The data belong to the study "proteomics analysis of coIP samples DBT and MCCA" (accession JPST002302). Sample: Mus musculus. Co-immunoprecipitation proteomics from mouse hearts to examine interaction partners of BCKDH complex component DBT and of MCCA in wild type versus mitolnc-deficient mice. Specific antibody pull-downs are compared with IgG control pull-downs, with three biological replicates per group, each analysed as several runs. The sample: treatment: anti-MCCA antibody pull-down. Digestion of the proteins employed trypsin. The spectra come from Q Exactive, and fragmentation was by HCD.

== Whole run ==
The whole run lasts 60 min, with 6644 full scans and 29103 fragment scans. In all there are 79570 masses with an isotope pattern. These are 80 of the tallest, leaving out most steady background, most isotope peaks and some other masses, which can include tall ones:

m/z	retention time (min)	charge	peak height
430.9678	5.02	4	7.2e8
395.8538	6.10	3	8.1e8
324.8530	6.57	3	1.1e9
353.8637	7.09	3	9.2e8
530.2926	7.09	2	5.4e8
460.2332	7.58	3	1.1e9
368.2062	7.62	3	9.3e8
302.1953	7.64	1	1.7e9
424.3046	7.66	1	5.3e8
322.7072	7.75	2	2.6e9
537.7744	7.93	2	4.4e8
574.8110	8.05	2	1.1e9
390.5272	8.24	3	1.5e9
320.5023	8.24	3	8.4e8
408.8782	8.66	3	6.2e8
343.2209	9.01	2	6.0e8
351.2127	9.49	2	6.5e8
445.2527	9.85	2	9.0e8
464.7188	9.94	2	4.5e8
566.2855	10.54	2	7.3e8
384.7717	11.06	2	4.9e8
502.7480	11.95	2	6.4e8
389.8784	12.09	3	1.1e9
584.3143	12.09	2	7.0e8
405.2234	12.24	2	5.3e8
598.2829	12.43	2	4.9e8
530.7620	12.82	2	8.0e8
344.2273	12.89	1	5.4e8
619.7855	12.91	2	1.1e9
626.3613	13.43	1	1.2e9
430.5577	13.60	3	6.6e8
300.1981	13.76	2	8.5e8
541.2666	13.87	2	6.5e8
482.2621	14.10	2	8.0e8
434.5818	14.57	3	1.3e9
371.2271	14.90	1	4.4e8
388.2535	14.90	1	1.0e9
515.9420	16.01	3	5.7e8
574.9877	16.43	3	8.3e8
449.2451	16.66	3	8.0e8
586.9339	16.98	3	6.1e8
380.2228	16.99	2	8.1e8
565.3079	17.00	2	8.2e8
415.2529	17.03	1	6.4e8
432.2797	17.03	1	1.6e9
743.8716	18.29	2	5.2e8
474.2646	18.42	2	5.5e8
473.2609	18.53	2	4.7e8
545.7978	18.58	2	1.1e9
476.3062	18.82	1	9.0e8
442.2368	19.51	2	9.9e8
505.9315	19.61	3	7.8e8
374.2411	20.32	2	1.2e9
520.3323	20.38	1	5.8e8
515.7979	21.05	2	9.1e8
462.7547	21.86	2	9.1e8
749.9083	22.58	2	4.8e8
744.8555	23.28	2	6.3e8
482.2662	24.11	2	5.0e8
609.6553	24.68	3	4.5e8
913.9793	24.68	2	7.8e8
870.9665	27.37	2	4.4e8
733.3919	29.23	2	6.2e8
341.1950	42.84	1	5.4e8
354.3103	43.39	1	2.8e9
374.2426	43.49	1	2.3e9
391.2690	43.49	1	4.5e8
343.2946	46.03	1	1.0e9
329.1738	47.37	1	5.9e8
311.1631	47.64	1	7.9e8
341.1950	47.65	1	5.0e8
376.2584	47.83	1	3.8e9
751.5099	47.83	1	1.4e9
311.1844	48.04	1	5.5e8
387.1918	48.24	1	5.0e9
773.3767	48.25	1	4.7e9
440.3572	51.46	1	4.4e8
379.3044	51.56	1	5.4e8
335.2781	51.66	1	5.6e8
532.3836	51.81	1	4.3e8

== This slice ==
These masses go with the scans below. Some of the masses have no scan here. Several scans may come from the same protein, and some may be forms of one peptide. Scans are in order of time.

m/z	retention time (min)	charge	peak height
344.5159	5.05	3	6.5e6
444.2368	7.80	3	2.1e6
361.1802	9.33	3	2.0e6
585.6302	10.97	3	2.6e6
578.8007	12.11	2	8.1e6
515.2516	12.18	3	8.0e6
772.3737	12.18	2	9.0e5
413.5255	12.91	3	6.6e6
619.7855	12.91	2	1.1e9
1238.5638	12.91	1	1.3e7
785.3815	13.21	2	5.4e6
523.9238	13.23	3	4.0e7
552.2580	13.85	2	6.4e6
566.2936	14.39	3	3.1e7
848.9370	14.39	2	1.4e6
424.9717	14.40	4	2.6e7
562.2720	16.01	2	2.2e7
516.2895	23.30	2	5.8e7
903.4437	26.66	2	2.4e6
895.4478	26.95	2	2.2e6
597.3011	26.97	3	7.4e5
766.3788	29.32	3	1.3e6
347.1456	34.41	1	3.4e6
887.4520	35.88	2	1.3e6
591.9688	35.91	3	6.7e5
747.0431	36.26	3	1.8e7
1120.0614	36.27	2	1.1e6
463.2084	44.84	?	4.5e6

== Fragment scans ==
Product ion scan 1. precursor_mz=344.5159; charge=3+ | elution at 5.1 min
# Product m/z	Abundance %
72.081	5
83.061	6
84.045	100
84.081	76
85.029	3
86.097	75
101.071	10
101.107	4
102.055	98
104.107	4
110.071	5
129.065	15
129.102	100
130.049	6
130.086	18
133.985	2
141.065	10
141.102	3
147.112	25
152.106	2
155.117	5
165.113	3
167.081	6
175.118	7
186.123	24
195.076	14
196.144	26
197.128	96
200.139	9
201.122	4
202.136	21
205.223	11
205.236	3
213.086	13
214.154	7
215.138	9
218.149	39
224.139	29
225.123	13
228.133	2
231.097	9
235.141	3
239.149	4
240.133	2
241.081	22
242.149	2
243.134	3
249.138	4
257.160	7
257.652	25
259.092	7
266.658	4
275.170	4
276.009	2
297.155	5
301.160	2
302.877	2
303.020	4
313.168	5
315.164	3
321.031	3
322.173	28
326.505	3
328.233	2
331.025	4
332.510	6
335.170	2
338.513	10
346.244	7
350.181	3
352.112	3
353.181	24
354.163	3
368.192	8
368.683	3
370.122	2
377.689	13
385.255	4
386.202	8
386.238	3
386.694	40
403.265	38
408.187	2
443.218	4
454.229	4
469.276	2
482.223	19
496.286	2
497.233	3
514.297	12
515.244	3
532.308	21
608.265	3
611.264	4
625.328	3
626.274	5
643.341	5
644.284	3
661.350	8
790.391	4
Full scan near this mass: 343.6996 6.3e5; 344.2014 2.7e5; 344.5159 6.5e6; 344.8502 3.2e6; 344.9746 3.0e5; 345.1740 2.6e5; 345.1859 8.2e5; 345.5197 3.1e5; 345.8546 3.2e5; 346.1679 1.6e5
Proposed sequence: QLEEEGKAK
Assignment confidence: 99%
Close rivals: none found
From: Myosin-6 (Myh6, Q02566)
Assignments:
* 84.045 = immonium E-H2O
* 84.081 = immonium K-NH3
* 86.097 = immonium L/I
* 101.071 = a1+
* 101.107 = immonium K
* 102.055 = immonium E
* 129.102 = y1-H2O+
* 130.086 = y1-NH3+
* 147.112 = y1+
* 165.113 = y3-NH3++
* 200.139 = y2-H2O+
* 201.122 = y2-NH3+
* 202.136 = y4++
* 214.154 = a2+
* 218.149 = y2+
* 224.139 = b2-H2O+
* 225.123 = b2-NH3+
* 242.149 = b2+
* 257.160 = internal GKA
* 257.652 = y5-H2O++
* 266.658 = y5++
* 297.155 = internal EGK-H2O
* 315.164 = internal EGK
* 322.173 = y6-H2O++
* 328.233 = y3-H2O+
* 338.513 = precursor-H2O+++
* 346.244 = y3+
* 353.181 = b3-H2O+
* 354.163 = b3-NH3+
* 385.255 = y4-H2O+
* 386.202 = internal EGKA
* 386.238 = y4-NH3+
* 386.694 = y7-H2O++
* 403.265 = y4+
* 443.218 = b8++
* 482.223 = b4-H2O+
* 514.297 = y5-H2O+
* 532.308 = y5+
* 611.264 = b5-H2O+
* 643.341 = y6-H2O+
* 661.350 = y6+
* 790.391 = y7+

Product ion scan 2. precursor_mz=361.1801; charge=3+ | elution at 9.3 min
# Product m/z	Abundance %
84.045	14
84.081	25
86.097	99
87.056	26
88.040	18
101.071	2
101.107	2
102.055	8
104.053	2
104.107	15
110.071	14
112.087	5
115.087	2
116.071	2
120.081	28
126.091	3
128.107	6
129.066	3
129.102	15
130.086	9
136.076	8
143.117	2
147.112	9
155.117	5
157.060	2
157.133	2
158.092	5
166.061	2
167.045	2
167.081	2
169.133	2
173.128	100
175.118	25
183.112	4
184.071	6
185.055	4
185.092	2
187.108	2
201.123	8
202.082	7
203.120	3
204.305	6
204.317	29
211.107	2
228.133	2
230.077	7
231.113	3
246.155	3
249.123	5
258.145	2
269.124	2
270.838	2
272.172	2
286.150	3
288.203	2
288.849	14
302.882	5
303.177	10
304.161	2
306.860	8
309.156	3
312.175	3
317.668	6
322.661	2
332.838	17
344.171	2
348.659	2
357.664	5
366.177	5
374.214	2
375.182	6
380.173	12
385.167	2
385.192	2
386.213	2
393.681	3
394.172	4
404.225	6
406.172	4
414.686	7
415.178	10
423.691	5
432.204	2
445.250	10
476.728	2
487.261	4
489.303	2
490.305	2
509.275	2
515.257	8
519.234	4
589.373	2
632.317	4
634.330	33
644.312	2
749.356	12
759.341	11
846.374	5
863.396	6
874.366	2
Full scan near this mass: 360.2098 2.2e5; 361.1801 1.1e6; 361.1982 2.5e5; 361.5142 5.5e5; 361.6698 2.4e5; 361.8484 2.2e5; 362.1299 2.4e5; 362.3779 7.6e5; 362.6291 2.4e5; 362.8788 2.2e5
Proposed sequence: SLNDFTTQR
Assignment confidence: 90%
Close rivals: none found
From: Myosin-6 (Myh6, Q02566)
Assignments:
* 84.045 = immonium Q-NH3
* 86.097 = immonium L/I
* 87.056 = immonium N
* 88.040 = immonium D
* 101.071 = immonium Q
* 112.087 = immonium R-NH3
* 120.081 = immonium F
* 158.092 = y1-NH3+
* 173.128 = a2+
* 175.118 = y1+
* 183.112 = b2-H2O+
* 201.123 = b2+
* 202.082 = internal ND-CO
* 228.133 = internal LN
* 230.077 = internal ND
* 231.113 = internal FT-H2O
* 249.123 = internal FT
* 286.150 = y2-NH3+
* 303.177 = y2+
* 317.668 = y5-H2O++
* 375.182 = y6-H2O++
* 386.213 = y3-H2O+
* 404.225 = y3+
* 432.204 = y7-H2O++
* 487.261 = y4-H2O+
* 634.330 = y5-H2O+
* 749.356 = y6-H2O+
* 863.396 = y7-H2O+

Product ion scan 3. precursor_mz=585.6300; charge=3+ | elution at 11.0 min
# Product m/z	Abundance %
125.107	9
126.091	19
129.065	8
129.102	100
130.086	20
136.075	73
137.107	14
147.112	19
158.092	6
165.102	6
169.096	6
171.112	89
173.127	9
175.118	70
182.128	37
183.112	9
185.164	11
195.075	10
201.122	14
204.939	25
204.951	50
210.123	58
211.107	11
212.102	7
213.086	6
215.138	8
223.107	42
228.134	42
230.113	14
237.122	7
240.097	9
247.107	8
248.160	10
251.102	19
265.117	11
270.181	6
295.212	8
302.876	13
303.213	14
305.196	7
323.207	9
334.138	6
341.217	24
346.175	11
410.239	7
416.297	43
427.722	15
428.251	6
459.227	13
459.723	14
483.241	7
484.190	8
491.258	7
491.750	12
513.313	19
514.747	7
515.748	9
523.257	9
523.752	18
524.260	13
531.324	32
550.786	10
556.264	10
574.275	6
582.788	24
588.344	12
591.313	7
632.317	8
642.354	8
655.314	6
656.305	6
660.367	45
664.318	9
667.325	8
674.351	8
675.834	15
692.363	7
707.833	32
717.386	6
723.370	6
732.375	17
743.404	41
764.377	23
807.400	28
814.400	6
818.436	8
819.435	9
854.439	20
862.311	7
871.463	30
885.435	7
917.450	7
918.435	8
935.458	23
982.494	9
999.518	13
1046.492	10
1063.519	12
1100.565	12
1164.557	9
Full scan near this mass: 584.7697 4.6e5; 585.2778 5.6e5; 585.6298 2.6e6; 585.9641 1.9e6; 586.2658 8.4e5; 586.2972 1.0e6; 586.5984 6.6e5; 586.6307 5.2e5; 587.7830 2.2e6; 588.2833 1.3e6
Proposed sequence: (+42.01)-GKLSYTQQM(+15.99)EDLKR
Assignment confidence: 90%
Close rivals: none found
From: Myosin-6 (Myh6, Q02566)
Assignments:
* 136.075 = immonium Y
* 158.092 = y1-NH3+
* 171.112 = b3++
* 173.127 = internal LS-CO
* 175.118 = y1+
* 183.112 = internal LS-H2O
* 201.122 = internal LS
* 210.123 = b2-H2O+
* 211.107 = b2-NH3+
* 212.102 = internal TQ-H2O
* 223.107 = internal SY-CO
* 228.134 = b2+
* 230.113 = internal TQ
* 237.122 = internal YT-CO
* 247.107 = internal YT-H2O
* 251.102 = internal SY
* 265.117 = internal YT
* 303.213 = y2+
* 323.207 = b3-H2O+
* 341.217 = b3+
* 410.239 = b4-H2O+
* 416.297 = y3+
* 428.251 = b4+
* 459.227 = y7-H2O++
* 459.723 = y7-NH3++
* 513.313 = y4-H2O+
* 523.257 = y8-H2O++
* 523.752 = y8-NH3++
* 531.324 = y4+
* 550.786 = y9-CH4SO++
* 574.275 = y9-NH3++
* 582.788 = y9++
* 591.313 = b5+
* 632.317 = y10-CH4SO++
* 642.354 = y5-H2O+
* 655.314 = y10-H2O++
* 660.367 = y5+
* 664.318 = y10++
* 674.351 = b6-H2O+
* 675.834 = y11-CH4SO++
* 692.363 = b6+
* 707.833 = y11++
* 732.375 = y12-CH4SO++
* 743.404 = y6-CH4SO+
* 764.377 = y12++
* 807.400 = y6+
* 871.463 = y7-CH4SO+
* 917.450 = y7-H2O+
* 918.435 = y7-NH3+
* 935.458 = y7+
* 999.518 = y8-CH4SO+
* 1046.492 = y8-NH3+
* 1063.519 = y8+
* 1100.565 = y9-CH4SO+
* 1164.557 = y9+

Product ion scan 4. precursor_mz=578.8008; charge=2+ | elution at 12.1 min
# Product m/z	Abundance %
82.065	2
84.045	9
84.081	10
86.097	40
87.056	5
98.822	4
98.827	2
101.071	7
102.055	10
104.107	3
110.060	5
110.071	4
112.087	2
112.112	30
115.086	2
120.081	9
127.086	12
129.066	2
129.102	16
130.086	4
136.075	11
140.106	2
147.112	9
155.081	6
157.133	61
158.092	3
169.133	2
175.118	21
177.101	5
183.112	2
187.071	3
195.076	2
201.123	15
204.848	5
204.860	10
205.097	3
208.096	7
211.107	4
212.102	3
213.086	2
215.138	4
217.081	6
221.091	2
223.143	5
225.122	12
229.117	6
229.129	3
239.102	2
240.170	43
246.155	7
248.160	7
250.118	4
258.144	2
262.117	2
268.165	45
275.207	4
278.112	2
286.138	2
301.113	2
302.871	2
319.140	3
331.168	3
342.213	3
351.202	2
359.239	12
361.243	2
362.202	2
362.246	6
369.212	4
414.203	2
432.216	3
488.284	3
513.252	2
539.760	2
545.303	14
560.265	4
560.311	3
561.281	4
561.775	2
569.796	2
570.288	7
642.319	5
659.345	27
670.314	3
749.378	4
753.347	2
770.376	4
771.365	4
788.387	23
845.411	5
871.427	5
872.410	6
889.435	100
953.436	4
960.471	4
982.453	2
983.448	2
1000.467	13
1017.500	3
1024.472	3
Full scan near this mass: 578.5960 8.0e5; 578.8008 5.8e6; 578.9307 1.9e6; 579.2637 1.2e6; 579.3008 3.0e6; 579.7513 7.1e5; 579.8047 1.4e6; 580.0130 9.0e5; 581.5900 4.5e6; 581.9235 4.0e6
Proposed sequence: (+26.02)-LQTENGELAR
Assignment confidence: 85%
Close rivals: none found
From: Myosin-6 (Myh6, Q02566)
Assignments:
* 84.045 = immonium E-H2O
* 86.097 = immonium L/I
* 87.056 = immonium N
* 101.071 = immonium Q
* 102.055 = immonium E
* 112.087 = immonium R-NH3
* 112.112 = a1+
* 140.106 = b1+
* 158.092 = y1-NH3+
* 175.118 = y1+
* 187.071 = internal GE
* 229.129 = y2-NH3+
* 240.170 = a2+
* 246.155 = y2+
* 268.165 = b2+
* 301.113 = internal ENG
* 342.213 = y3-NH3+
* 351.202 = b3-H2O+
* 359.239 = y3+
* 369.212 = b3+
* 488.284 = y4+
* 545.303 = y5+
* 569.796 = precursor-H2O++
* 570.288 = precursor-NH3++
* 642.319 = y6-NH3+
* 659.345 = y6+
* 770.376 = y7-H2O+
* 771.365 = y7-NH3+
* 788.387 = y7+
* 871.427 = y8-H2O+
* 872.410 = y8-NH3+
* 889.435 = y8+
* 1000.467 = y9-NH3+
* 1017.500 = y9+

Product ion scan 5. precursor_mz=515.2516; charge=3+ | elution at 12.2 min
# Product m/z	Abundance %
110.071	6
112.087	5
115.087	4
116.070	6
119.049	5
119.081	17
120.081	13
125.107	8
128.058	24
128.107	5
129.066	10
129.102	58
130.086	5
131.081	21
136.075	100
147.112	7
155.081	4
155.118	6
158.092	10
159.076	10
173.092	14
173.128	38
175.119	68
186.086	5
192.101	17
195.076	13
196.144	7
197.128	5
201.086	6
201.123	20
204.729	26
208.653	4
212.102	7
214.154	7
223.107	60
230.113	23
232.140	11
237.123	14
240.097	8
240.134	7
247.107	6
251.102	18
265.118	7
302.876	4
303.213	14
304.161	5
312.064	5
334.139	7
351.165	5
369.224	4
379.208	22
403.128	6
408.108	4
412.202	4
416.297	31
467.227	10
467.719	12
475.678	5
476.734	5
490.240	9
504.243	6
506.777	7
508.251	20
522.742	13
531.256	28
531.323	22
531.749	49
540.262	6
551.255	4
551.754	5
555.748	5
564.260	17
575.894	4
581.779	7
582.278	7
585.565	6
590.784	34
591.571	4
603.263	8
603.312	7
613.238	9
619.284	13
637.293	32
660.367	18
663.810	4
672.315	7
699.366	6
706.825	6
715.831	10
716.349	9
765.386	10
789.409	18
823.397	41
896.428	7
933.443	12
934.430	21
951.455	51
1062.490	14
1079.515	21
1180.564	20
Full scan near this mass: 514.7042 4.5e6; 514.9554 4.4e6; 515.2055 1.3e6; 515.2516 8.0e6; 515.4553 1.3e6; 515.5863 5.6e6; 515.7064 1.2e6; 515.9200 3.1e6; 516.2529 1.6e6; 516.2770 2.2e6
Relative to scan 3, this peptide measures about 211.14 Da lighter. Shared peaks include that scan's y1+, y2+, y3+, y4+ and y5+.
Proposed sequence: LSYTQQM(+31.99)EDLKR
Assignment confidence: 90%
Close rivals: none found
From: Myosin-6 (Myh6, Q02566)
Assignments:
* 112.087 = immonium R-NH3
* 136.075 = immonium Y
* 158.092 = y1-NH3+
* 173.128 = a2+
* 175.119 = y1+
* 201.123 = b2+
* 208.653 = y3++
* 212.102 = internal TQ-H2O
* 223.107 = internal SY-CO
* 230.113 = internal TQ
* 237.123 = internal YT-CO
* 247.107 = internal YT-H2O
* 251.102 = internal SY
* 265.118 = internal YT
* 303.213 = y2+
* 408.108 = internal M(+31.99)ED
* 412.202 = y6++
* 416.297 = y3+
* 467.227 = y7-H2O++
* 467.719 = y7-NH3++
* 531.256 = y8-H2O++
* 531.323 = y4+
* 531.749 = y8-NH3++
* 540.262 = y8++
* 581.779 = y9-H2O++
* 582.278 = y9-H2O++ M+1
* 590.784 = y9++
* 660.367 = y5+
* 672.315 = y10++
* 706.825 = y11-H2O++
* 715.831 = y11++
* 823.397 = y6+
* 933.443 = y7-H2O+
* 934.430 = y7-NH3+
* 951.455 = y7+
* 1062.490 = y8-NH3+
* 1079.515 = y8+
* 1180.564 = y9+

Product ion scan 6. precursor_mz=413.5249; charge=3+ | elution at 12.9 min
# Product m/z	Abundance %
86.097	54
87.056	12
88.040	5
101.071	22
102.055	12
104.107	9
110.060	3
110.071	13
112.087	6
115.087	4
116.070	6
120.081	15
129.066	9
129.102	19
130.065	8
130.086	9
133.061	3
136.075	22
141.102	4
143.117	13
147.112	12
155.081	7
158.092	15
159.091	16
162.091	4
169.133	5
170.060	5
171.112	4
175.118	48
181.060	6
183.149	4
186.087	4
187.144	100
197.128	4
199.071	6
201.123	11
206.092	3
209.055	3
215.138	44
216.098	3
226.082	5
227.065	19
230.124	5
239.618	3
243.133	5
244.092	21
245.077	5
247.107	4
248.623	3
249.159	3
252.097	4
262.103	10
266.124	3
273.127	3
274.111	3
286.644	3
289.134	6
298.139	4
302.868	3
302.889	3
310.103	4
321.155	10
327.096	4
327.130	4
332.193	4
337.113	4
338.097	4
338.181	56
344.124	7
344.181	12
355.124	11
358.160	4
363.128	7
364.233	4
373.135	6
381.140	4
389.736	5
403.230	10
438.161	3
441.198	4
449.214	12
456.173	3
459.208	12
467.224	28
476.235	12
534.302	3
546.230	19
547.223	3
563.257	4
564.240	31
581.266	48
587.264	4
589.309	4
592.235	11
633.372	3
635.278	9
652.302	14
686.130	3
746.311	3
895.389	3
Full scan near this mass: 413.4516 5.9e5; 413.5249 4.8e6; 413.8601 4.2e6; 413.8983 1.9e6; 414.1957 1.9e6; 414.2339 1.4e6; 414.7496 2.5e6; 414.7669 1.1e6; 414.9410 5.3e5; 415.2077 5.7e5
Proposed sequence: TLEDQANEYR
Assignment confidence: 99%
Close rivals: none found
From: Myosin-6 (Myh6, Q02566)
Assignments:
* 86.097 = immonium L/I
* 87.056 = immonium N
* 88.040 = immonium D
* 101.071 = immonium Q
* 102.055 = immonium E
* 112.087 = immonium R-NH3
* 136.075 = immonium Y
* 158.092 = y1-NH3+
* 175.118 = y1+
* 186.087 = internal AN
* 187.144 = a2+
* 197.128 = b2-H2O+
* 215.138 = b2+
* 216.098 = internal DQ-CO
* 227.065 = internal ED-H2O
* 243.133 = internal LE
* 244.092 = internal DQ
* 245.077 = internal ED
* 321.155 = y2-NH3+
* 338.181 = y2+
* 344.181 = b3+
* 355.124 = internal EDQ-H2O
* 358.160 = internal LED
* 373.135 = internal EDQ
* 441.198 = b4-H2O+
* 449.214 = y3-H2O+
* 459.208 = b4+
* 467.224 = y3+
* 563.257 = y4-H2O+
* 564.240 = y4-NH3+
* 581.266 = y4+
* 587.264 = b5+
* 635.278 = y5-NH3+
* 652.302 = y5+
* 895.389 = y7+

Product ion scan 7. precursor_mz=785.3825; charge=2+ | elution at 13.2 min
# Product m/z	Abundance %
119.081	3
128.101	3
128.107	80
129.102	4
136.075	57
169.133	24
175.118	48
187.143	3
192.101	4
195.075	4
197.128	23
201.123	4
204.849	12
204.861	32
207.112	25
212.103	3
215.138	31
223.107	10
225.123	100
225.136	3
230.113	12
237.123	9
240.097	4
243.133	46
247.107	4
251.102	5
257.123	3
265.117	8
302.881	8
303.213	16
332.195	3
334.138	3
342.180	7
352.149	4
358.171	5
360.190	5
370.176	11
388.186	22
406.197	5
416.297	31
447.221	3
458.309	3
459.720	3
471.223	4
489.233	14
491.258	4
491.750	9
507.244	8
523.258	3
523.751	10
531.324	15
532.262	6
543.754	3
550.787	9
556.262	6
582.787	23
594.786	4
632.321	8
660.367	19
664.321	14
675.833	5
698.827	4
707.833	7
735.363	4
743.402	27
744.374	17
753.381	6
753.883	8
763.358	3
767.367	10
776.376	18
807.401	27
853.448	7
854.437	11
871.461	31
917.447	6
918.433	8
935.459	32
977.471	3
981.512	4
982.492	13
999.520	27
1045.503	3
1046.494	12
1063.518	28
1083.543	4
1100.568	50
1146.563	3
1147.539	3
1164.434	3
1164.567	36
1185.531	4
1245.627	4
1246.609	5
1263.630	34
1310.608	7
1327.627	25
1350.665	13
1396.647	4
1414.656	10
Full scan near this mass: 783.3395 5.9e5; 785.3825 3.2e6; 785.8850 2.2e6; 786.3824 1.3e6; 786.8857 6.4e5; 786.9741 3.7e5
Relative to scan 3, this peptide measures about 185.12 Da lighter. Recurring here: scan 3's y5+, y6+, y7+, y8+, y9+, y9++, y10++ and y11++. Moved by the same mass: scan 3's b4+ to 243.133 (b2+ here), b5+ to 406.197 (b3+ here), b6+ to 507.244 (b4+ here).
Proposed sequence: (+42.01)-LSYTQQM(+15.99)EDLKR
Assignment confidence: 85%
Close rivals: none found
From: Myosin-6 (Myh6, Q02566)
Assignments:
* 128.107 = a1+
* 136.075 = immonium Y
* 175.118 = y1+
* 212.103 = internal TQ-H2O
* 215.138 = a2+
* 223.107 = internal SY-CO
* 225.123 = b2-H2O+
* 230.113 = internal TQ
* 237.123 = internal YT-CO
* 243.133 = b2+
* 247.107 = internal YT-H2O
* 251.102 = internal SY
* 257.123 = internal QQ
* 265.117 = internal YT
* 303.213 = y2+
* 334.138 = internal SYT-H2O
* 352.149 = internal SYT
* 358.171 = internal TQQ
* 388.186 = b3-H2O+
* 406.197 = b3+
* 416.297 = y3+
* 459.720 = y7-NH3++
* 489.233 = b4-H2O+
* 507.244 = b4+
* 523.258 = y8-H2O++
* 523.751 = y8-NH3++
* 531.324 = y4+
* 532.262 = y8++
* 550.787 = y9-CH4SO++
* 582.787 = y9++
* 632.321 = y10-CH4SO++
* 660.367 = y5+
* 664.321 = y10++
* 675.833 = y11-CH4SO++
* 698.827 = y11-H2O++
* 707.833 = y11++
* 735.363 = a6+
* 743.402 = y6-CH4SO+
* 753.381 = precursor-CH4SO++
* 753.883 = precursor-CH4SO++ M+1
* 763.358 = b6+
* 776.376 = precursor-H2O++
* 807.401 = y6+
* 871.461 = y7-CH4SO+
* 917.447 = y7-H2O+
* 918.433 = y7-NH3+
* 935.459 = y7+
* 999.520 = y8-CH4SO+
* 1045.503 = y8-H2O+
* 1046.494 = y8-NH3+
* 1063.518 = y8+
* 1100.568 = y9-CH4SO+
* 1146.563 = y9-H2O+
* 1147.539 = y9-NH3+
* 1164.567 = y9+
* 1263.630 = y10-CH4SO+
* 1310.608 = y10-NH3+
* 1327.627 = y10+
* 1350.665 = y11-CH4SO+
* 1396.647 = y11-H2O+
* 1414.656 = y11+

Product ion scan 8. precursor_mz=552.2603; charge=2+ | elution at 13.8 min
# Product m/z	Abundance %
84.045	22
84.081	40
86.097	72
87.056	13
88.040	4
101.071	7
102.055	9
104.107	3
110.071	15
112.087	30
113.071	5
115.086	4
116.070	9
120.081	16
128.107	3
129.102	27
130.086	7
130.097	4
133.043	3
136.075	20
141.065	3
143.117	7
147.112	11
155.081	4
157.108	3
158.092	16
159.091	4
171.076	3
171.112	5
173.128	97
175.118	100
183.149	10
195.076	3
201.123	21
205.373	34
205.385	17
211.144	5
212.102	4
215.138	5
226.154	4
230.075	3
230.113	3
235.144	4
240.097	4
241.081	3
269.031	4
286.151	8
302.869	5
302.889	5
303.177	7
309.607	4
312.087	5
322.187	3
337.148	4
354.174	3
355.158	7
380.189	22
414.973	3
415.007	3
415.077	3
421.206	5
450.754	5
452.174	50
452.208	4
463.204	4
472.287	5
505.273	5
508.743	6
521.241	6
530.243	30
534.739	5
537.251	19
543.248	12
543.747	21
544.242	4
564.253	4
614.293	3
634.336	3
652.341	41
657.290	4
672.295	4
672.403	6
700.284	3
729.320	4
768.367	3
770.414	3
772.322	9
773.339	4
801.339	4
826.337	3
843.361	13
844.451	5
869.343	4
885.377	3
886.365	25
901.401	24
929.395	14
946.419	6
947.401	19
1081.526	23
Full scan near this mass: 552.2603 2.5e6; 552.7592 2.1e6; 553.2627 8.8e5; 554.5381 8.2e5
Compared with scan 2, this peptide measures about 21.99 Da heavier. The peaks in common include scan 2's b2+, y1+ and y2+.
Proposed sequence: SLNDFTTQR + a sodium ion in place of a proton (+21.982 Da) (site open)
Assignment confidence: 90%
Close rivals: none found
From: Myosin-6 (Myh6, Q02566)
Assignments:
* 84.045 = immonium Q-NH3
* 86.097 = immonium L/I
* 87.056 = immonium N
* 101.071 = immonium Q
* 112.087 = immonium R-NH3
* 120.081 = immonium F
* 157.108 = y1-H2O+
* 158.092 = y1-NH3+
* 173.128 = a2+
* 175.118 = y1+
* 201.123 = b2+
* 212.102 = internal TQ-H2O
* 230.113 = internal TQ
* 286.151 = y2-NH3+
* 303.177 = y2+
* 452.174 = b4+
* 505.273 = y4+
* 508.743 = y8++
* 543.248 = precursor-H2O++
* 543.747 = precursor-NH3++
* 634.336 = y5-H2O+
* 652.341 = y5+
* 672.295 = a6+
* 700.284 = b6+
* 772.322 = y6-NH3+
* 773.339 = a7+
* 801.339 = b7+
* 885.377 = y7-H2O+
* 886.365 = y7-NH3+
* 901.401 = a8+
* 929.395 = b8+

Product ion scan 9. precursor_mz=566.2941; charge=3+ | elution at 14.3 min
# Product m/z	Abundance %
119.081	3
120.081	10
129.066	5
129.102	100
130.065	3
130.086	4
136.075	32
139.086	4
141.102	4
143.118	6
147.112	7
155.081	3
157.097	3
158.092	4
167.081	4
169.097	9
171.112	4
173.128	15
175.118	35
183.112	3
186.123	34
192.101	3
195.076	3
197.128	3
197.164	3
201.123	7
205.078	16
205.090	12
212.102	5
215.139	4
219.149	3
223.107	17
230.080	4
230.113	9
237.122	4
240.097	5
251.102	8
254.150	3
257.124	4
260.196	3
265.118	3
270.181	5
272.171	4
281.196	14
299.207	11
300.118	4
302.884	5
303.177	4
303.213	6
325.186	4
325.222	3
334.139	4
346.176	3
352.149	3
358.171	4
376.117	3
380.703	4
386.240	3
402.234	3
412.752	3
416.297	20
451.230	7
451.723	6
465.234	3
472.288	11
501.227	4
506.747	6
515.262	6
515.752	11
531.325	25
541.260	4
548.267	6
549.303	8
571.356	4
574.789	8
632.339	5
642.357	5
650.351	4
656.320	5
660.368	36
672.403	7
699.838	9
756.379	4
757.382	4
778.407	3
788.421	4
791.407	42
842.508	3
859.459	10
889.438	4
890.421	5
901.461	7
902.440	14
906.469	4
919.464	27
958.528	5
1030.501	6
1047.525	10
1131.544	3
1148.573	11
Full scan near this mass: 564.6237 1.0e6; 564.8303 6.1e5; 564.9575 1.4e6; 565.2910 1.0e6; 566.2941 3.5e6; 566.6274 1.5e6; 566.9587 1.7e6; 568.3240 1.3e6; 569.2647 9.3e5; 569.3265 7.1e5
Against scan 3, this peptide measures about 58.01 Da lighter. The peaks in common include scan 3's y1+, y2+, y3+, y4+ and y5+.
Proposed sequence: GKLSYTQQMEDLKR
Assignment confidence: 99%
Close rivals: none found
From: Myosin-6 (Myh6, Q02566)
Assignments:
* 136.075 = immonium Y
* 141.102 = b3-H2O++
* 158.092 = y1-NH3+
* 169.097 = b2-NH3+
* 173.128 = internal LS-CO
* 175.118 = y1+
* 183.112 = internal LS-H2O
* 186.123 = b2+
* 201.123 = internal LS
* 212.102 = internal TQ-H2O
* 223.107 = internal SY-CO
* 230.113 = internal TQ
* 237.122 = internal YT-CO
* 251.102 = internal SY
* 257.124 = internal QQ
* 265.118 = internal YT
* 281.196 = b3-H2O+
* 299.207 = b3+
* 303.213 = y2+
* 334.139 = internal SYT-H2O
* 352.149 = internal SYT
* 358.171 = internal TQQ
* 376.117 = internal MED
* 380.703 = b7-H2O++
* 386.240 = b4+
* 416.297 = y3+
* 451.230 = y7-H2O++
* 451.723 = y7-NH3++
* 465.234 = internal LSYT
* 515.262 = y8-H2O++
* 515.752 = y8-NH3++
* 531.325 = y4+
* 549.303 = b5+
* 574.789 = y9++
* 632.339 = b6-H2O+
* 642.357 = y5-H2O+
* 650.351 = b6+
* 656.320 = y10++
* 660.368 = y5+
* 699.838 = y11++
* 756.379 = y12++
* 778.407 = b7+
* 791.407 = y6+
* 889.438 = b8-NH3+
* 901.461 = y7-H2O+
* 902.440 = y7-NH3+
* 906.469 = b8+
* 919.464 = y7+
* 1030.501 = y8-NH3+
* 1047.525 = y8+
* 1131.544 = y9-NH3+
* 1148.573 = y9+

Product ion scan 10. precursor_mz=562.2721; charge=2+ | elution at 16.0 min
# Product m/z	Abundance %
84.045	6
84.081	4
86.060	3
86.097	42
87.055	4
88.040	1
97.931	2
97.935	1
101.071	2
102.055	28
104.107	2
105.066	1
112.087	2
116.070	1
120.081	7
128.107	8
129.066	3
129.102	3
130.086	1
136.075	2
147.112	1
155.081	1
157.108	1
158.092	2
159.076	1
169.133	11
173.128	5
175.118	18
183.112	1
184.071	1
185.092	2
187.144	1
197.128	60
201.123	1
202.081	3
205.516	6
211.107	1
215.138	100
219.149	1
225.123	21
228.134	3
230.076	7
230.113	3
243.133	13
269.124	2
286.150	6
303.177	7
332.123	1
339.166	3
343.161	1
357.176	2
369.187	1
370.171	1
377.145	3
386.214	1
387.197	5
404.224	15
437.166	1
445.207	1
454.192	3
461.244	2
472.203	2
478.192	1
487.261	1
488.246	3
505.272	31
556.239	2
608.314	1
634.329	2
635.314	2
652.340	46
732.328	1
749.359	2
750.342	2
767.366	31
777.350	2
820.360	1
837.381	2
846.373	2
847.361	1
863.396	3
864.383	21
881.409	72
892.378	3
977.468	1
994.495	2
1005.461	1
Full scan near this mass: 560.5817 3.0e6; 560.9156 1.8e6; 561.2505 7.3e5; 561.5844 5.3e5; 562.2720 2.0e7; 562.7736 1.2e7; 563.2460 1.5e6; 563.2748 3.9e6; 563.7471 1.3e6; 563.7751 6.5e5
Against scan 2, the neutral mass is about 42.01 Da heavier. Recurring here: that scan's y1+, y2+ and y3+. Shifted by that mass: scan 2's b2+ to 243.133.
Proposed sequence: (+42.01)-SLNDFTTQR
Assignment confidence: 90%
Close rivals: none found
From: Myosin-6 (Myh6, Q02566)
Assignments:
* 84.045 = immonium Q-NH3
* 86.097 = immonium L/I
* 87.055 = immonium N
* 88.040 = immonium D
* 101.071 = immonium Q
* 102.055 = a1+
* 112.087 = immonium R-NH3
* 120.081 = immonium F
* 157.108 = y1-H2O+
* 158.092 = y1-NH3+
* 175.118 = y1+
* 202.081 = internal ND-CO
* 215.138 = a2+
* 225.123 = b2-H2O+
* 228.134 = internal LN
* 230.076 = internal ND
* 230.113 = internal TQ
* 243.133 = b2+
* 286.150 = y2-NH3+
* 303.177 = y2+
* 339.166 = b3-H2O+
* 343.161 = internal LND
* 357.176 = b3+
* 377.145 = internal NDF
* 386.214 = y3-H2O+
* 387.197 = y3-NH3+
* 404.224 = y3+
* 454.192 = b4-H2O+
* 472.203 = b4+
* 478.192 = internal NDFT
* 487.261 = y4-H2O+
* 488.246 = y4-NH3+
* 505.272 = y4+
* 634.329 = y5-H2O+
* 635.314 = y5-NH3+
* 652.340 = y5+
* 749.359 = y6-H2O+
* 750.342 = y6-NH3+
* 767.366 = y6+
* 863.396 = y7-H2O+
* 864.383 = y7-NH3+
* 881.409 = y7+
* 977.468 = y8-NH3+
* 994.495 = y8+

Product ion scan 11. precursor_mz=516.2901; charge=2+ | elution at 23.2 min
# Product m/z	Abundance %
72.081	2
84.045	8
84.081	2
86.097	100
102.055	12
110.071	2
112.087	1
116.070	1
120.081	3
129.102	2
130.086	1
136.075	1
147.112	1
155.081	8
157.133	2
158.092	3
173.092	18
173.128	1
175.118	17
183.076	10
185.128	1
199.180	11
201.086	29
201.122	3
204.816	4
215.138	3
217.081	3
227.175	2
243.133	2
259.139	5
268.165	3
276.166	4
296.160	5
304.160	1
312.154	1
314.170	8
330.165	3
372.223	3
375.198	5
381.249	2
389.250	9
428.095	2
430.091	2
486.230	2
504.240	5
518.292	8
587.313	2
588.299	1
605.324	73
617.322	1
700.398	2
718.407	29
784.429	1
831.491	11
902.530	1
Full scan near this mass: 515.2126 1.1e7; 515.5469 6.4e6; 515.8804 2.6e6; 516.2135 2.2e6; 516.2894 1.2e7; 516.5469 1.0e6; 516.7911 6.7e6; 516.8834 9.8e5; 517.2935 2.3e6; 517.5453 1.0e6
Proposed sequence: EALISQ(+0.98)LTR
Assignment confidence: 99%
Close rivals: none found
From: Myosin-6 (Myh6, Q02566) (or a close relative)
Assignments:
* 84.045 = immonium E-H2O
* 86.097 = immonium L/I
* 102.055 = a1+
* 112.087 = immonium R-NH3
* 157.133 = internal AL-CO
* 158.092 = y1-NH3+
* 173.092 = a2+
* 173.128 = internal IS-CO
* 175.118 = y1+
* 183.076 = b2-H2O+
* 185.128 = internal AL
* 199.180 = internal LI-CO
* 201.086 = b2+
* 201.122 = internal IS
* 215.138 = internal LT
* 217.081 = internal SQ(+0.98)
* 227.175 = internal LI
* 243.133 = internal Q(+0.98)L
* 259.139 = y2-NH3+
* 276.166 = y2+
* 296.160 = b3-H2O+
* 312.154 = internal ISQ(+0.98)-H2O
* 314.170 = b3+
* 330.165 = internal ISQ(+0.98)
* 372.223 = y3-NH3+
* 389.250 = y3+
* 518.292 = y4+
* 587.313 = y5-H2O+
* 588.299 = y5-NH3+
* 605.324 = y5+
* 700.398 = y6-H2O+
* 718.407 = y6+
* 831.491 = y7+
* 902.530 = y8+

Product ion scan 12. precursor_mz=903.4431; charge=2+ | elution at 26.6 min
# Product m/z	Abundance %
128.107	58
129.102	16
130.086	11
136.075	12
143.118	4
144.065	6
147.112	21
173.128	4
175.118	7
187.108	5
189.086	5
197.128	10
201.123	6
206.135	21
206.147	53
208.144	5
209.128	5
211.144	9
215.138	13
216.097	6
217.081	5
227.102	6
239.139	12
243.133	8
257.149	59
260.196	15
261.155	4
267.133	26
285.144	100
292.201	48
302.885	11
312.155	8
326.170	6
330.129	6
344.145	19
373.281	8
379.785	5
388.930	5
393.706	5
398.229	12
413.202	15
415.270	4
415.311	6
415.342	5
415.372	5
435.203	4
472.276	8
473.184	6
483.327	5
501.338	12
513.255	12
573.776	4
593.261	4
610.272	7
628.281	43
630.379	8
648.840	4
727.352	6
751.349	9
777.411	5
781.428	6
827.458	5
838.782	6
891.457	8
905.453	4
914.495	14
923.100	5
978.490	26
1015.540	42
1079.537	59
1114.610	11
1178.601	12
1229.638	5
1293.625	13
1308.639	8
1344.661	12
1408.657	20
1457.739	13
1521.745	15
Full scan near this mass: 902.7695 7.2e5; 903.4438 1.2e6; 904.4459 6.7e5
Proposed sequence: (+42.01)-LELDDVTSNM(+15.99)EQIIK
Assignment confidence: 85%
Close rivals: none found
From: Myosin-6 (Myh6, Q02566) (or a close relative)
Assignments:
* 128.107 = a1+
* 129.102 = y1-H2O+
* 130.086 = y1-NH3+
* 147.112 = y1+
* 173.128 = internal VT-CO
* 189.086 = internal TS
* 201.123 = internal VT
* 215.138 = internal EL-CO
* 243.133 = internal EL
* 257.149 = a2+
* 260.196 = y2+
* 267.133 = b2-H2O+
* 285.144 = b2+
* 330.129 = internal DDV
* 344.145 = internal LDD
* 373.281 = y3+
* 398.229 = b3+
* 473.184 = internal ELDD
* 483.327 = y4-H2O+
* 501.338 = y4+
* 513.255 = b4+
* 610.272 = b5-H2O+
* 628.281 = b5+
* 630.379 = y5+
* 727.352 = b6+
* 777.411 = y6+
* 827.458 = y7-CH4SO+
* 891.457 = y7+
* 914.495 = y8-CH4SO+
* 978.490 = y8+
* 1015.540 = y9-CH4SO+
* 1079.537 = y9+
* 1114.610 = y10-CH4SO+
* 1178.601 = y10+
* 1229.638 = y11-CH4SO+
* 1293.625 = y11+
* 1344.661 = y12-CH4SO+
* 1408.657 = y12+
* 1457.739 = y13-CH4SO+
* 1521.745 = y13+

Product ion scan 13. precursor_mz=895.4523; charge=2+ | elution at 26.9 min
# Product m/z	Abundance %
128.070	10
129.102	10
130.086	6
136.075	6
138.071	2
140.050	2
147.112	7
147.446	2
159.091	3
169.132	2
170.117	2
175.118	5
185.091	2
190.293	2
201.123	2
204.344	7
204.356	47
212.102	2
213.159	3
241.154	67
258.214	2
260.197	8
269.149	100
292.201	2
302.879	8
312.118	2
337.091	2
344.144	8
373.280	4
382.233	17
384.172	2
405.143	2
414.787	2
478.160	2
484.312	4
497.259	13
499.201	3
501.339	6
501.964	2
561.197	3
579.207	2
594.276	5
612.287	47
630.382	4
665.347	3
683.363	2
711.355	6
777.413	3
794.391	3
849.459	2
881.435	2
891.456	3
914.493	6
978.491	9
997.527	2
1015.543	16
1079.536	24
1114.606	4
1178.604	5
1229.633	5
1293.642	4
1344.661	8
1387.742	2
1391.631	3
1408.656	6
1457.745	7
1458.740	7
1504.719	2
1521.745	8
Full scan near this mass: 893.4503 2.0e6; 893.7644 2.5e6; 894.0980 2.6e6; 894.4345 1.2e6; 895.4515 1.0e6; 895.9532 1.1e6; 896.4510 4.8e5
Against scan 12, the neutral mass is about 15.98 Da lighter. The peaks in common include that scan's y6+, y7+, y8+, y9+, y10+, y11+, y12+ and y13+. Shifted by that mass: that scan's b5+ to 612.287, b6+ to 711.355.
Proposed sequence: (+26.02)-LELDDVTSNM(+15.99)EQIIK
Assignment confidence: 90%
Close rivals: none found
From: Myosin-6 (Myh6, Q02566) (or a close relative)
Assignments:
* 129.102 = y1-H2O+
* 130.086 = y1-NH3+
* 147.112 = y1+
* 201.123 = internal VT
* 241.154 = a2+
* 260.197 = y2+
* 269.149 = b2+
* 344.144 = internal LDD
* 373.280 = y3+
* 382.233 = b3+
* 405.143 = internal M(+15.99)EQ
* 478.160 = internal SNM(+15.99)E
* 484.312 = y4-NH3+
* 497.259 = b4+
* 501.339 = y4+
* 594.276 = b5-H2O+
* 612.287 = b5+
* 630.382 = y5+
* 683.363 = a6+
* 711.355 = b6+
* 777.413 = y6+
* 794.391 = b7-H2O+
* 891.456 = y7+
* 914.493 = y8-CH4SO+
* 978.491 = y8+
* 1015.543 = y9-CH4SO+
* 1079.536 = y9+
* 1114.606 = y10-CH4SO+
* 1178.604 = y10+
* 1229.633 = y11-CH4SO+
* 1293.642 = y11+
* 1344.661 = y12-CH4SO+
* 1391.631 = y12-NH3+
* 1408.656 = y12+
* 1457.745 = y13-CH4SO+
* 1458.740 = y13-CH4SO+ M+1
* 1504.719 = y13-NH3+
* 1521.745 = y13+

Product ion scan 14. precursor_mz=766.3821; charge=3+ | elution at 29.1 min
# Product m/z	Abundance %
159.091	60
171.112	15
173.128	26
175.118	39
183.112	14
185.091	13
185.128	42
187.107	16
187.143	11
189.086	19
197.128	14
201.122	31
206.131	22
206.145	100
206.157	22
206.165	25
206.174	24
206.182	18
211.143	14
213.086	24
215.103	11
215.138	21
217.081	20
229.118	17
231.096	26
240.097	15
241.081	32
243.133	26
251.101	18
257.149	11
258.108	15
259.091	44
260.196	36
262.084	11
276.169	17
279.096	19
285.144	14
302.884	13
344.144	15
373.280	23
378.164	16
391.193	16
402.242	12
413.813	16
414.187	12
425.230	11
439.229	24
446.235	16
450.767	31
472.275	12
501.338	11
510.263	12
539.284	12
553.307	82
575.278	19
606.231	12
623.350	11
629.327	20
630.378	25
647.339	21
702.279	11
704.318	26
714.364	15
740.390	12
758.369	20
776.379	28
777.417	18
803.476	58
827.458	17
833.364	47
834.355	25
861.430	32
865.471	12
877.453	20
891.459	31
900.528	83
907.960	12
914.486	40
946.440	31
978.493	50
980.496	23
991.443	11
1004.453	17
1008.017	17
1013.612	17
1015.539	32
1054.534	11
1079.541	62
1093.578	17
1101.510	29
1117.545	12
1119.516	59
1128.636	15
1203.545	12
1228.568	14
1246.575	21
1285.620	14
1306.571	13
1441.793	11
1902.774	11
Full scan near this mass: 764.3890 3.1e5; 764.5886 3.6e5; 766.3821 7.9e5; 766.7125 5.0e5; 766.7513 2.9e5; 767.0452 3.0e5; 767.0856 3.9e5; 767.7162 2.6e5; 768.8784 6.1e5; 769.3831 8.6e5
Relative to scan 12, this peptide measures about 491.25 Da heavier. Shared peaks include scan 12's y2+, y3+, y4+, y5+, y6+, y7+, y8+ and y9+. Moved by the same mass: that scan's b2+ to 776.379 (b6+ here), b5+ to 1119.516 (b9+ here).
Proposed sequence: (+42.01)-SEFKLELDDVTSNM(+15.99)EQIIK
Assignment confidence: 90%
Close rivals: none found
From: Myosin-6 (Myh6, Q02566) (or a close relative)
Assignments:
* 187.143 = y3++
* 231.096 = a2+
* 241.081 = b2-H2O+
* 259.091 = b2+
* 260.196 = y2+
* 344.144 = internal LDD
* 373.280 = y3+
* 378.164 = a3+
* 446.235 = y7++
* 501.338 = y4+
* 629.327 = b5-H2O+
* 630.378 = y5+
* 647.339 = b5+
* 758.369 = b6-H2O+
* 776.379 = b6+
* 777.417 = y6+
* 827.458 = y7-CH4SO+
* 891.459 = y7+
* 914.486 = y8-CH4SO+
* 978.493 = y8+
* 1015.539 = y9-CH4SO+
* 1079.541 = y9+
* 1101.510 = b9-H2O+
* 1119.516 = b9+

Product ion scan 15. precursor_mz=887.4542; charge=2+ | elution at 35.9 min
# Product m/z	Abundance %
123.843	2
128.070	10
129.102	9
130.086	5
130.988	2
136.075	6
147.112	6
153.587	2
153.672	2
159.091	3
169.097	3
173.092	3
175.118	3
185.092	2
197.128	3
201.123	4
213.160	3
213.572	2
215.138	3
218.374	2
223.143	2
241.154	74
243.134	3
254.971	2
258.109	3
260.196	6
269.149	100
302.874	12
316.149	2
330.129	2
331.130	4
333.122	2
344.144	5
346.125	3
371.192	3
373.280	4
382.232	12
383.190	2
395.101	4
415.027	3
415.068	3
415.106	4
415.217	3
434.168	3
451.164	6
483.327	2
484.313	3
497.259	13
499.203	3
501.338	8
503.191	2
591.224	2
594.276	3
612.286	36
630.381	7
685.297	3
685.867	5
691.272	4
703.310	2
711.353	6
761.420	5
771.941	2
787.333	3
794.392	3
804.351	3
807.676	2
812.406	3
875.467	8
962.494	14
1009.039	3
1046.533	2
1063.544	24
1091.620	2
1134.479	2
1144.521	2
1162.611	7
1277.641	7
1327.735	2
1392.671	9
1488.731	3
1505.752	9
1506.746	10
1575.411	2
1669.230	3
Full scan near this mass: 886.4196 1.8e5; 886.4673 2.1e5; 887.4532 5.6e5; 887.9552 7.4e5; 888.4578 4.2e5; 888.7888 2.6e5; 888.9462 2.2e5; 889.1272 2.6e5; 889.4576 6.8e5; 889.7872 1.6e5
Compared with scan 13, the neutral mass is about 16.00 Da lighter. The peaks in common include scan 13's b4+, b5+, b6+, y1+, y2+, y3+, y4+ and y5+. Shifted by that mass: that scan's y6+ to 761.420, y7+ to 875.467, y8+ to 962.494, y9+ to 1063.544, y10+ to 1162.611.
Proposed sequence: (+26.02)-LELDDVTSNMEQIIK
Assignment confidence: 90%
Close rivals: none found
From: Myosin-6 (Myh6, Q02566) (or a close relative)
Assignments:
* 129.102 = y1-H2O+
* 130.086 = y1-NH3+
* 147.112 = y1+
* 201.123 = internal VT
* 215.138 = internal EL-CO
* 241.154 = a2+
* 243.134 = internal EL
* 258.109 = internal EQ
* 260.196 = y2+
* 269.149 = b2+
* 316.149 = internal DVT
* 330.129 = internal DDV
* 333.122 = internal SNM
* 344.144 = internal LDD
* 371.192 = internal EQI
* 373.280 = y3+
* 382.232 = b3+
* 434.168 = internal TSNM
* 483.327 = y4-H2O+
* 484.313 = y4-NH3+
* 497.259 = b4+
* 501.338 = y4+
* 503.191 = internal NMEQ
* 594.276 = b5-H2O+
* 612.286 = b5+
* 630.381 = y5+
* 711.353 = b6+
* 761.420 = y6+
* 794.392 = b7-H2O+
* 812.406 = b7+
* 875.467 = y7+
* 962.494 = y8+
* 1063.544 = y9+
* 1144.521 = b10+
* 1162.611 = y10+
* 1277.641 = y11+
* 1392.671 = y12+
* 1488.731 = y13-NH3+
* 1505.752 = y13+
* 1506.746 = y13+ M+1

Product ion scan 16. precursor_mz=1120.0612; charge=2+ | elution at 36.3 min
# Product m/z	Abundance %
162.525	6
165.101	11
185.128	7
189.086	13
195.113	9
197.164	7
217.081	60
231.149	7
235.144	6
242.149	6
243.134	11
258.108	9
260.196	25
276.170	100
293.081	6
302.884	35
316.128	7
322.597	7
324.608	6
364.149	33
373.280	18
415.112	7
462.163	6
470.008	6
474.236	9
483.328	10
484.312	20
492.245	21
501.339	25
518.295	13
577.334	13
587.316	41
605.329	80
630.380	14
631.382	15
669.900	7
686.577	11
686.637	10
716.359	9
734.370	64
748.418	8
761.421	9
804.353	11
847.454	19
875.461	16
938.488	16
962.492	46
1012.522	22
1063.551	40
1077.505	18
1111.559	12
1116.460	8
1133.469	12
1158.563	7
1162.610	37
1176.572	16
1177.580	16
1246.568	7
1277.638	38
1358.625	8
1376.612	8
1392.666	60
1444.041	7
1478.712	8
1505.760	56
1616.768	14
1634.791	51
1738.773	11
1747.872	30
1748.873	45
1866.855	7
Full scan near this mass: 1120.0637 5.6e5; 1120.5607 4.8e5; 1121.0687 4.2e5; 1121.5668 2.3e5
Against scan 14, the neutral mass is about 58.02 Da lighter. Recurring here: scan 14's y2+, y3+, y4+ and y5+.
Proposed sequence: SEFKLELDDVTSNMEQIIK
Assignment confidence: 99%
Close rivals: none found
From: Myosin-6 (Myh6, Q02566) (or a close relative)
Assignments:
* 189.086 = a2+
* 217.081 = b2+
* 242.149 = internal QI
* 243.134 = internal LE
* 258.108 = internal EQ
* 260.196 = y2+
* 276.170 = internal FK
* 364.149 = b3+
* 373.280 = y3+
* 462.163 = internal SNME
* 474.236 = b4-H2O+
* 483.328 = y4-H2O+
* 484.312 = y4-NH3+
* 492.245 = b4+
* 501.339 = y4+
* 518.295 = internal EFKL
* 577.334 = a5+
* 587.316 = b5-H2O+
* 605.329 = b5+
* 630.380 = y5+
* 716.359 = b6-H2O+
* 734.370 = b6+
* 761.421 = y6+
* 847.454 = b7+
* 875.461 = y7+
* 938.488 = y16++
* 1063.551 = y9+
* 1077.505 = b9+
* 1158.563 = b10-H2O+
* 1162.610 = y10+
* 1176.572 = b10+
* 1177.580 = b10+ M+1
* 1392.666 = y12+
* 1478.712 = b13+
* 1505.760 = y13+
* 1616.768 = y14-H2O+
* 1634.791 = y14+
* 1738.773 = b15+
* 1747.872 = y15+
* 1748.873 = y15+ M+1
* 1866.855 = b16+

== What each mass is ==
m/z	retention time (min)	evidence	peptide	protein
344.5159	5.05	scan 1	QLEEEGKAK	Myh6
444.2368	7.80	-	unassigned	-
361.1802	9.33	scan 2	SLNDFTTQR	Myh6
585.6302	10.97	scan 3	(+42.01)-GKLSYTQQM(+15.99)EDLKR	Myh6
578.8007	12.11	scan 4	(+26.02)-LQTENGELAR	Myh6
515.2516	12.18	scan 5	LSYTQQM(+31.99)EDLKR	Myh6
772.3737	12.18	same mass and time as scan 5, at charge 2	LSYTQQM(+31.99)EDLKR	Myh6
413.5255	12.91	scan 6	TLEDQANEYR	Myh6
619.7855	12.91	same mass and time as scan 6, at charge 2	TLEDQANEYR	Myh6
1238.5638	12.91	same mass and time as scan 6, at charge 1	TLEDQANEYR	Myh6
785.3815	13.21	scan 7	(+42.01)-LSYTQQM(+15.99)EDLKR	Myh6
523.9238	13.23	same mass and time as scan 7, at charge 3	(+42.01)-LSYTQQM(+15.99)EDLKR	Myh6
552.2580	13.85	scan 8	SLNDFTTQR, carrying a sodium ion in place of a proton (+21.982 Da) at an undetermined site	Myh6
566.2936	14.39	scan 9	GKLSYTQQMEDLKR	Myh6
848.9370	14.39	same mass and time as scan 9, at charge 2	GKLSYTQQMEDLKR	Myh6
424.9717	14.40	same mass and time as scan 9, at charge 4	GKLSYTQQMEDLKR	Myh6
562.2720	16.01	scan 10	(+42.01)-SLNDFTTQR	Myh6
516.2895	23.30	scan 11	EALISQ(+0.98)LTR	Myh6 (or a close relative)
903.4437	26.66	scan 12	(+42.01)-LELDDVTSNM(+15.99)EQIIK	Myh6 (or a close relative)
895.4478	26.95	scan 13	(+26.02)-LELDDVTSNM(+15.99)EQIIK	Myh6 (or a close relative)
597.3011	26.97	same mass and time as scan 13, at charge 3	(+26.02)-LELDDVTSNM(+15.99)EQIIK	Myh6 (or a close relative)
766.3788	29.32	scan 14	(+42.01)-SEFKLELDDVTSNM(+15.99)EQIIK	Myh6 (or a close relative)
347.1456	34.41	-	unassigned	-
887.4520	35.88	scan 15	(+26.02)-LELDDVTSNMEQIIK	Myh6 (or a close relative)
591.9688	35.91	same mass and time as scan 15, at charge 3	(+26.02)-LELDDVTSNMEQIIK	Myh6 (or a close relative)
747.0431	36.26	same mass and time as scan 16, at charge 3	SEFKLELDDVTSNMEQIIK	Myh6 (or a close relative)
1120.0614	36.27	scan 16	SEFKLELDDVTSNMEQIIK	Myh6 (or a close relative)
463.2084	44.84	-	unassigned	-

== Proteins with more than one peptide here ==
- Scans 1, 2, 3, 4, 5, 6, 7, 8, 9, 10, 11, 12, 13, 14, 15 and 16: 9 peptides of Myosin-6 (Myh6, Q02566). These scans cover residues 1224-1242, 1253-1262, 1271-1279, 1282-1291 and 1297-1328 of its 1938 residues. 3 of the peptides could also come from a close relative.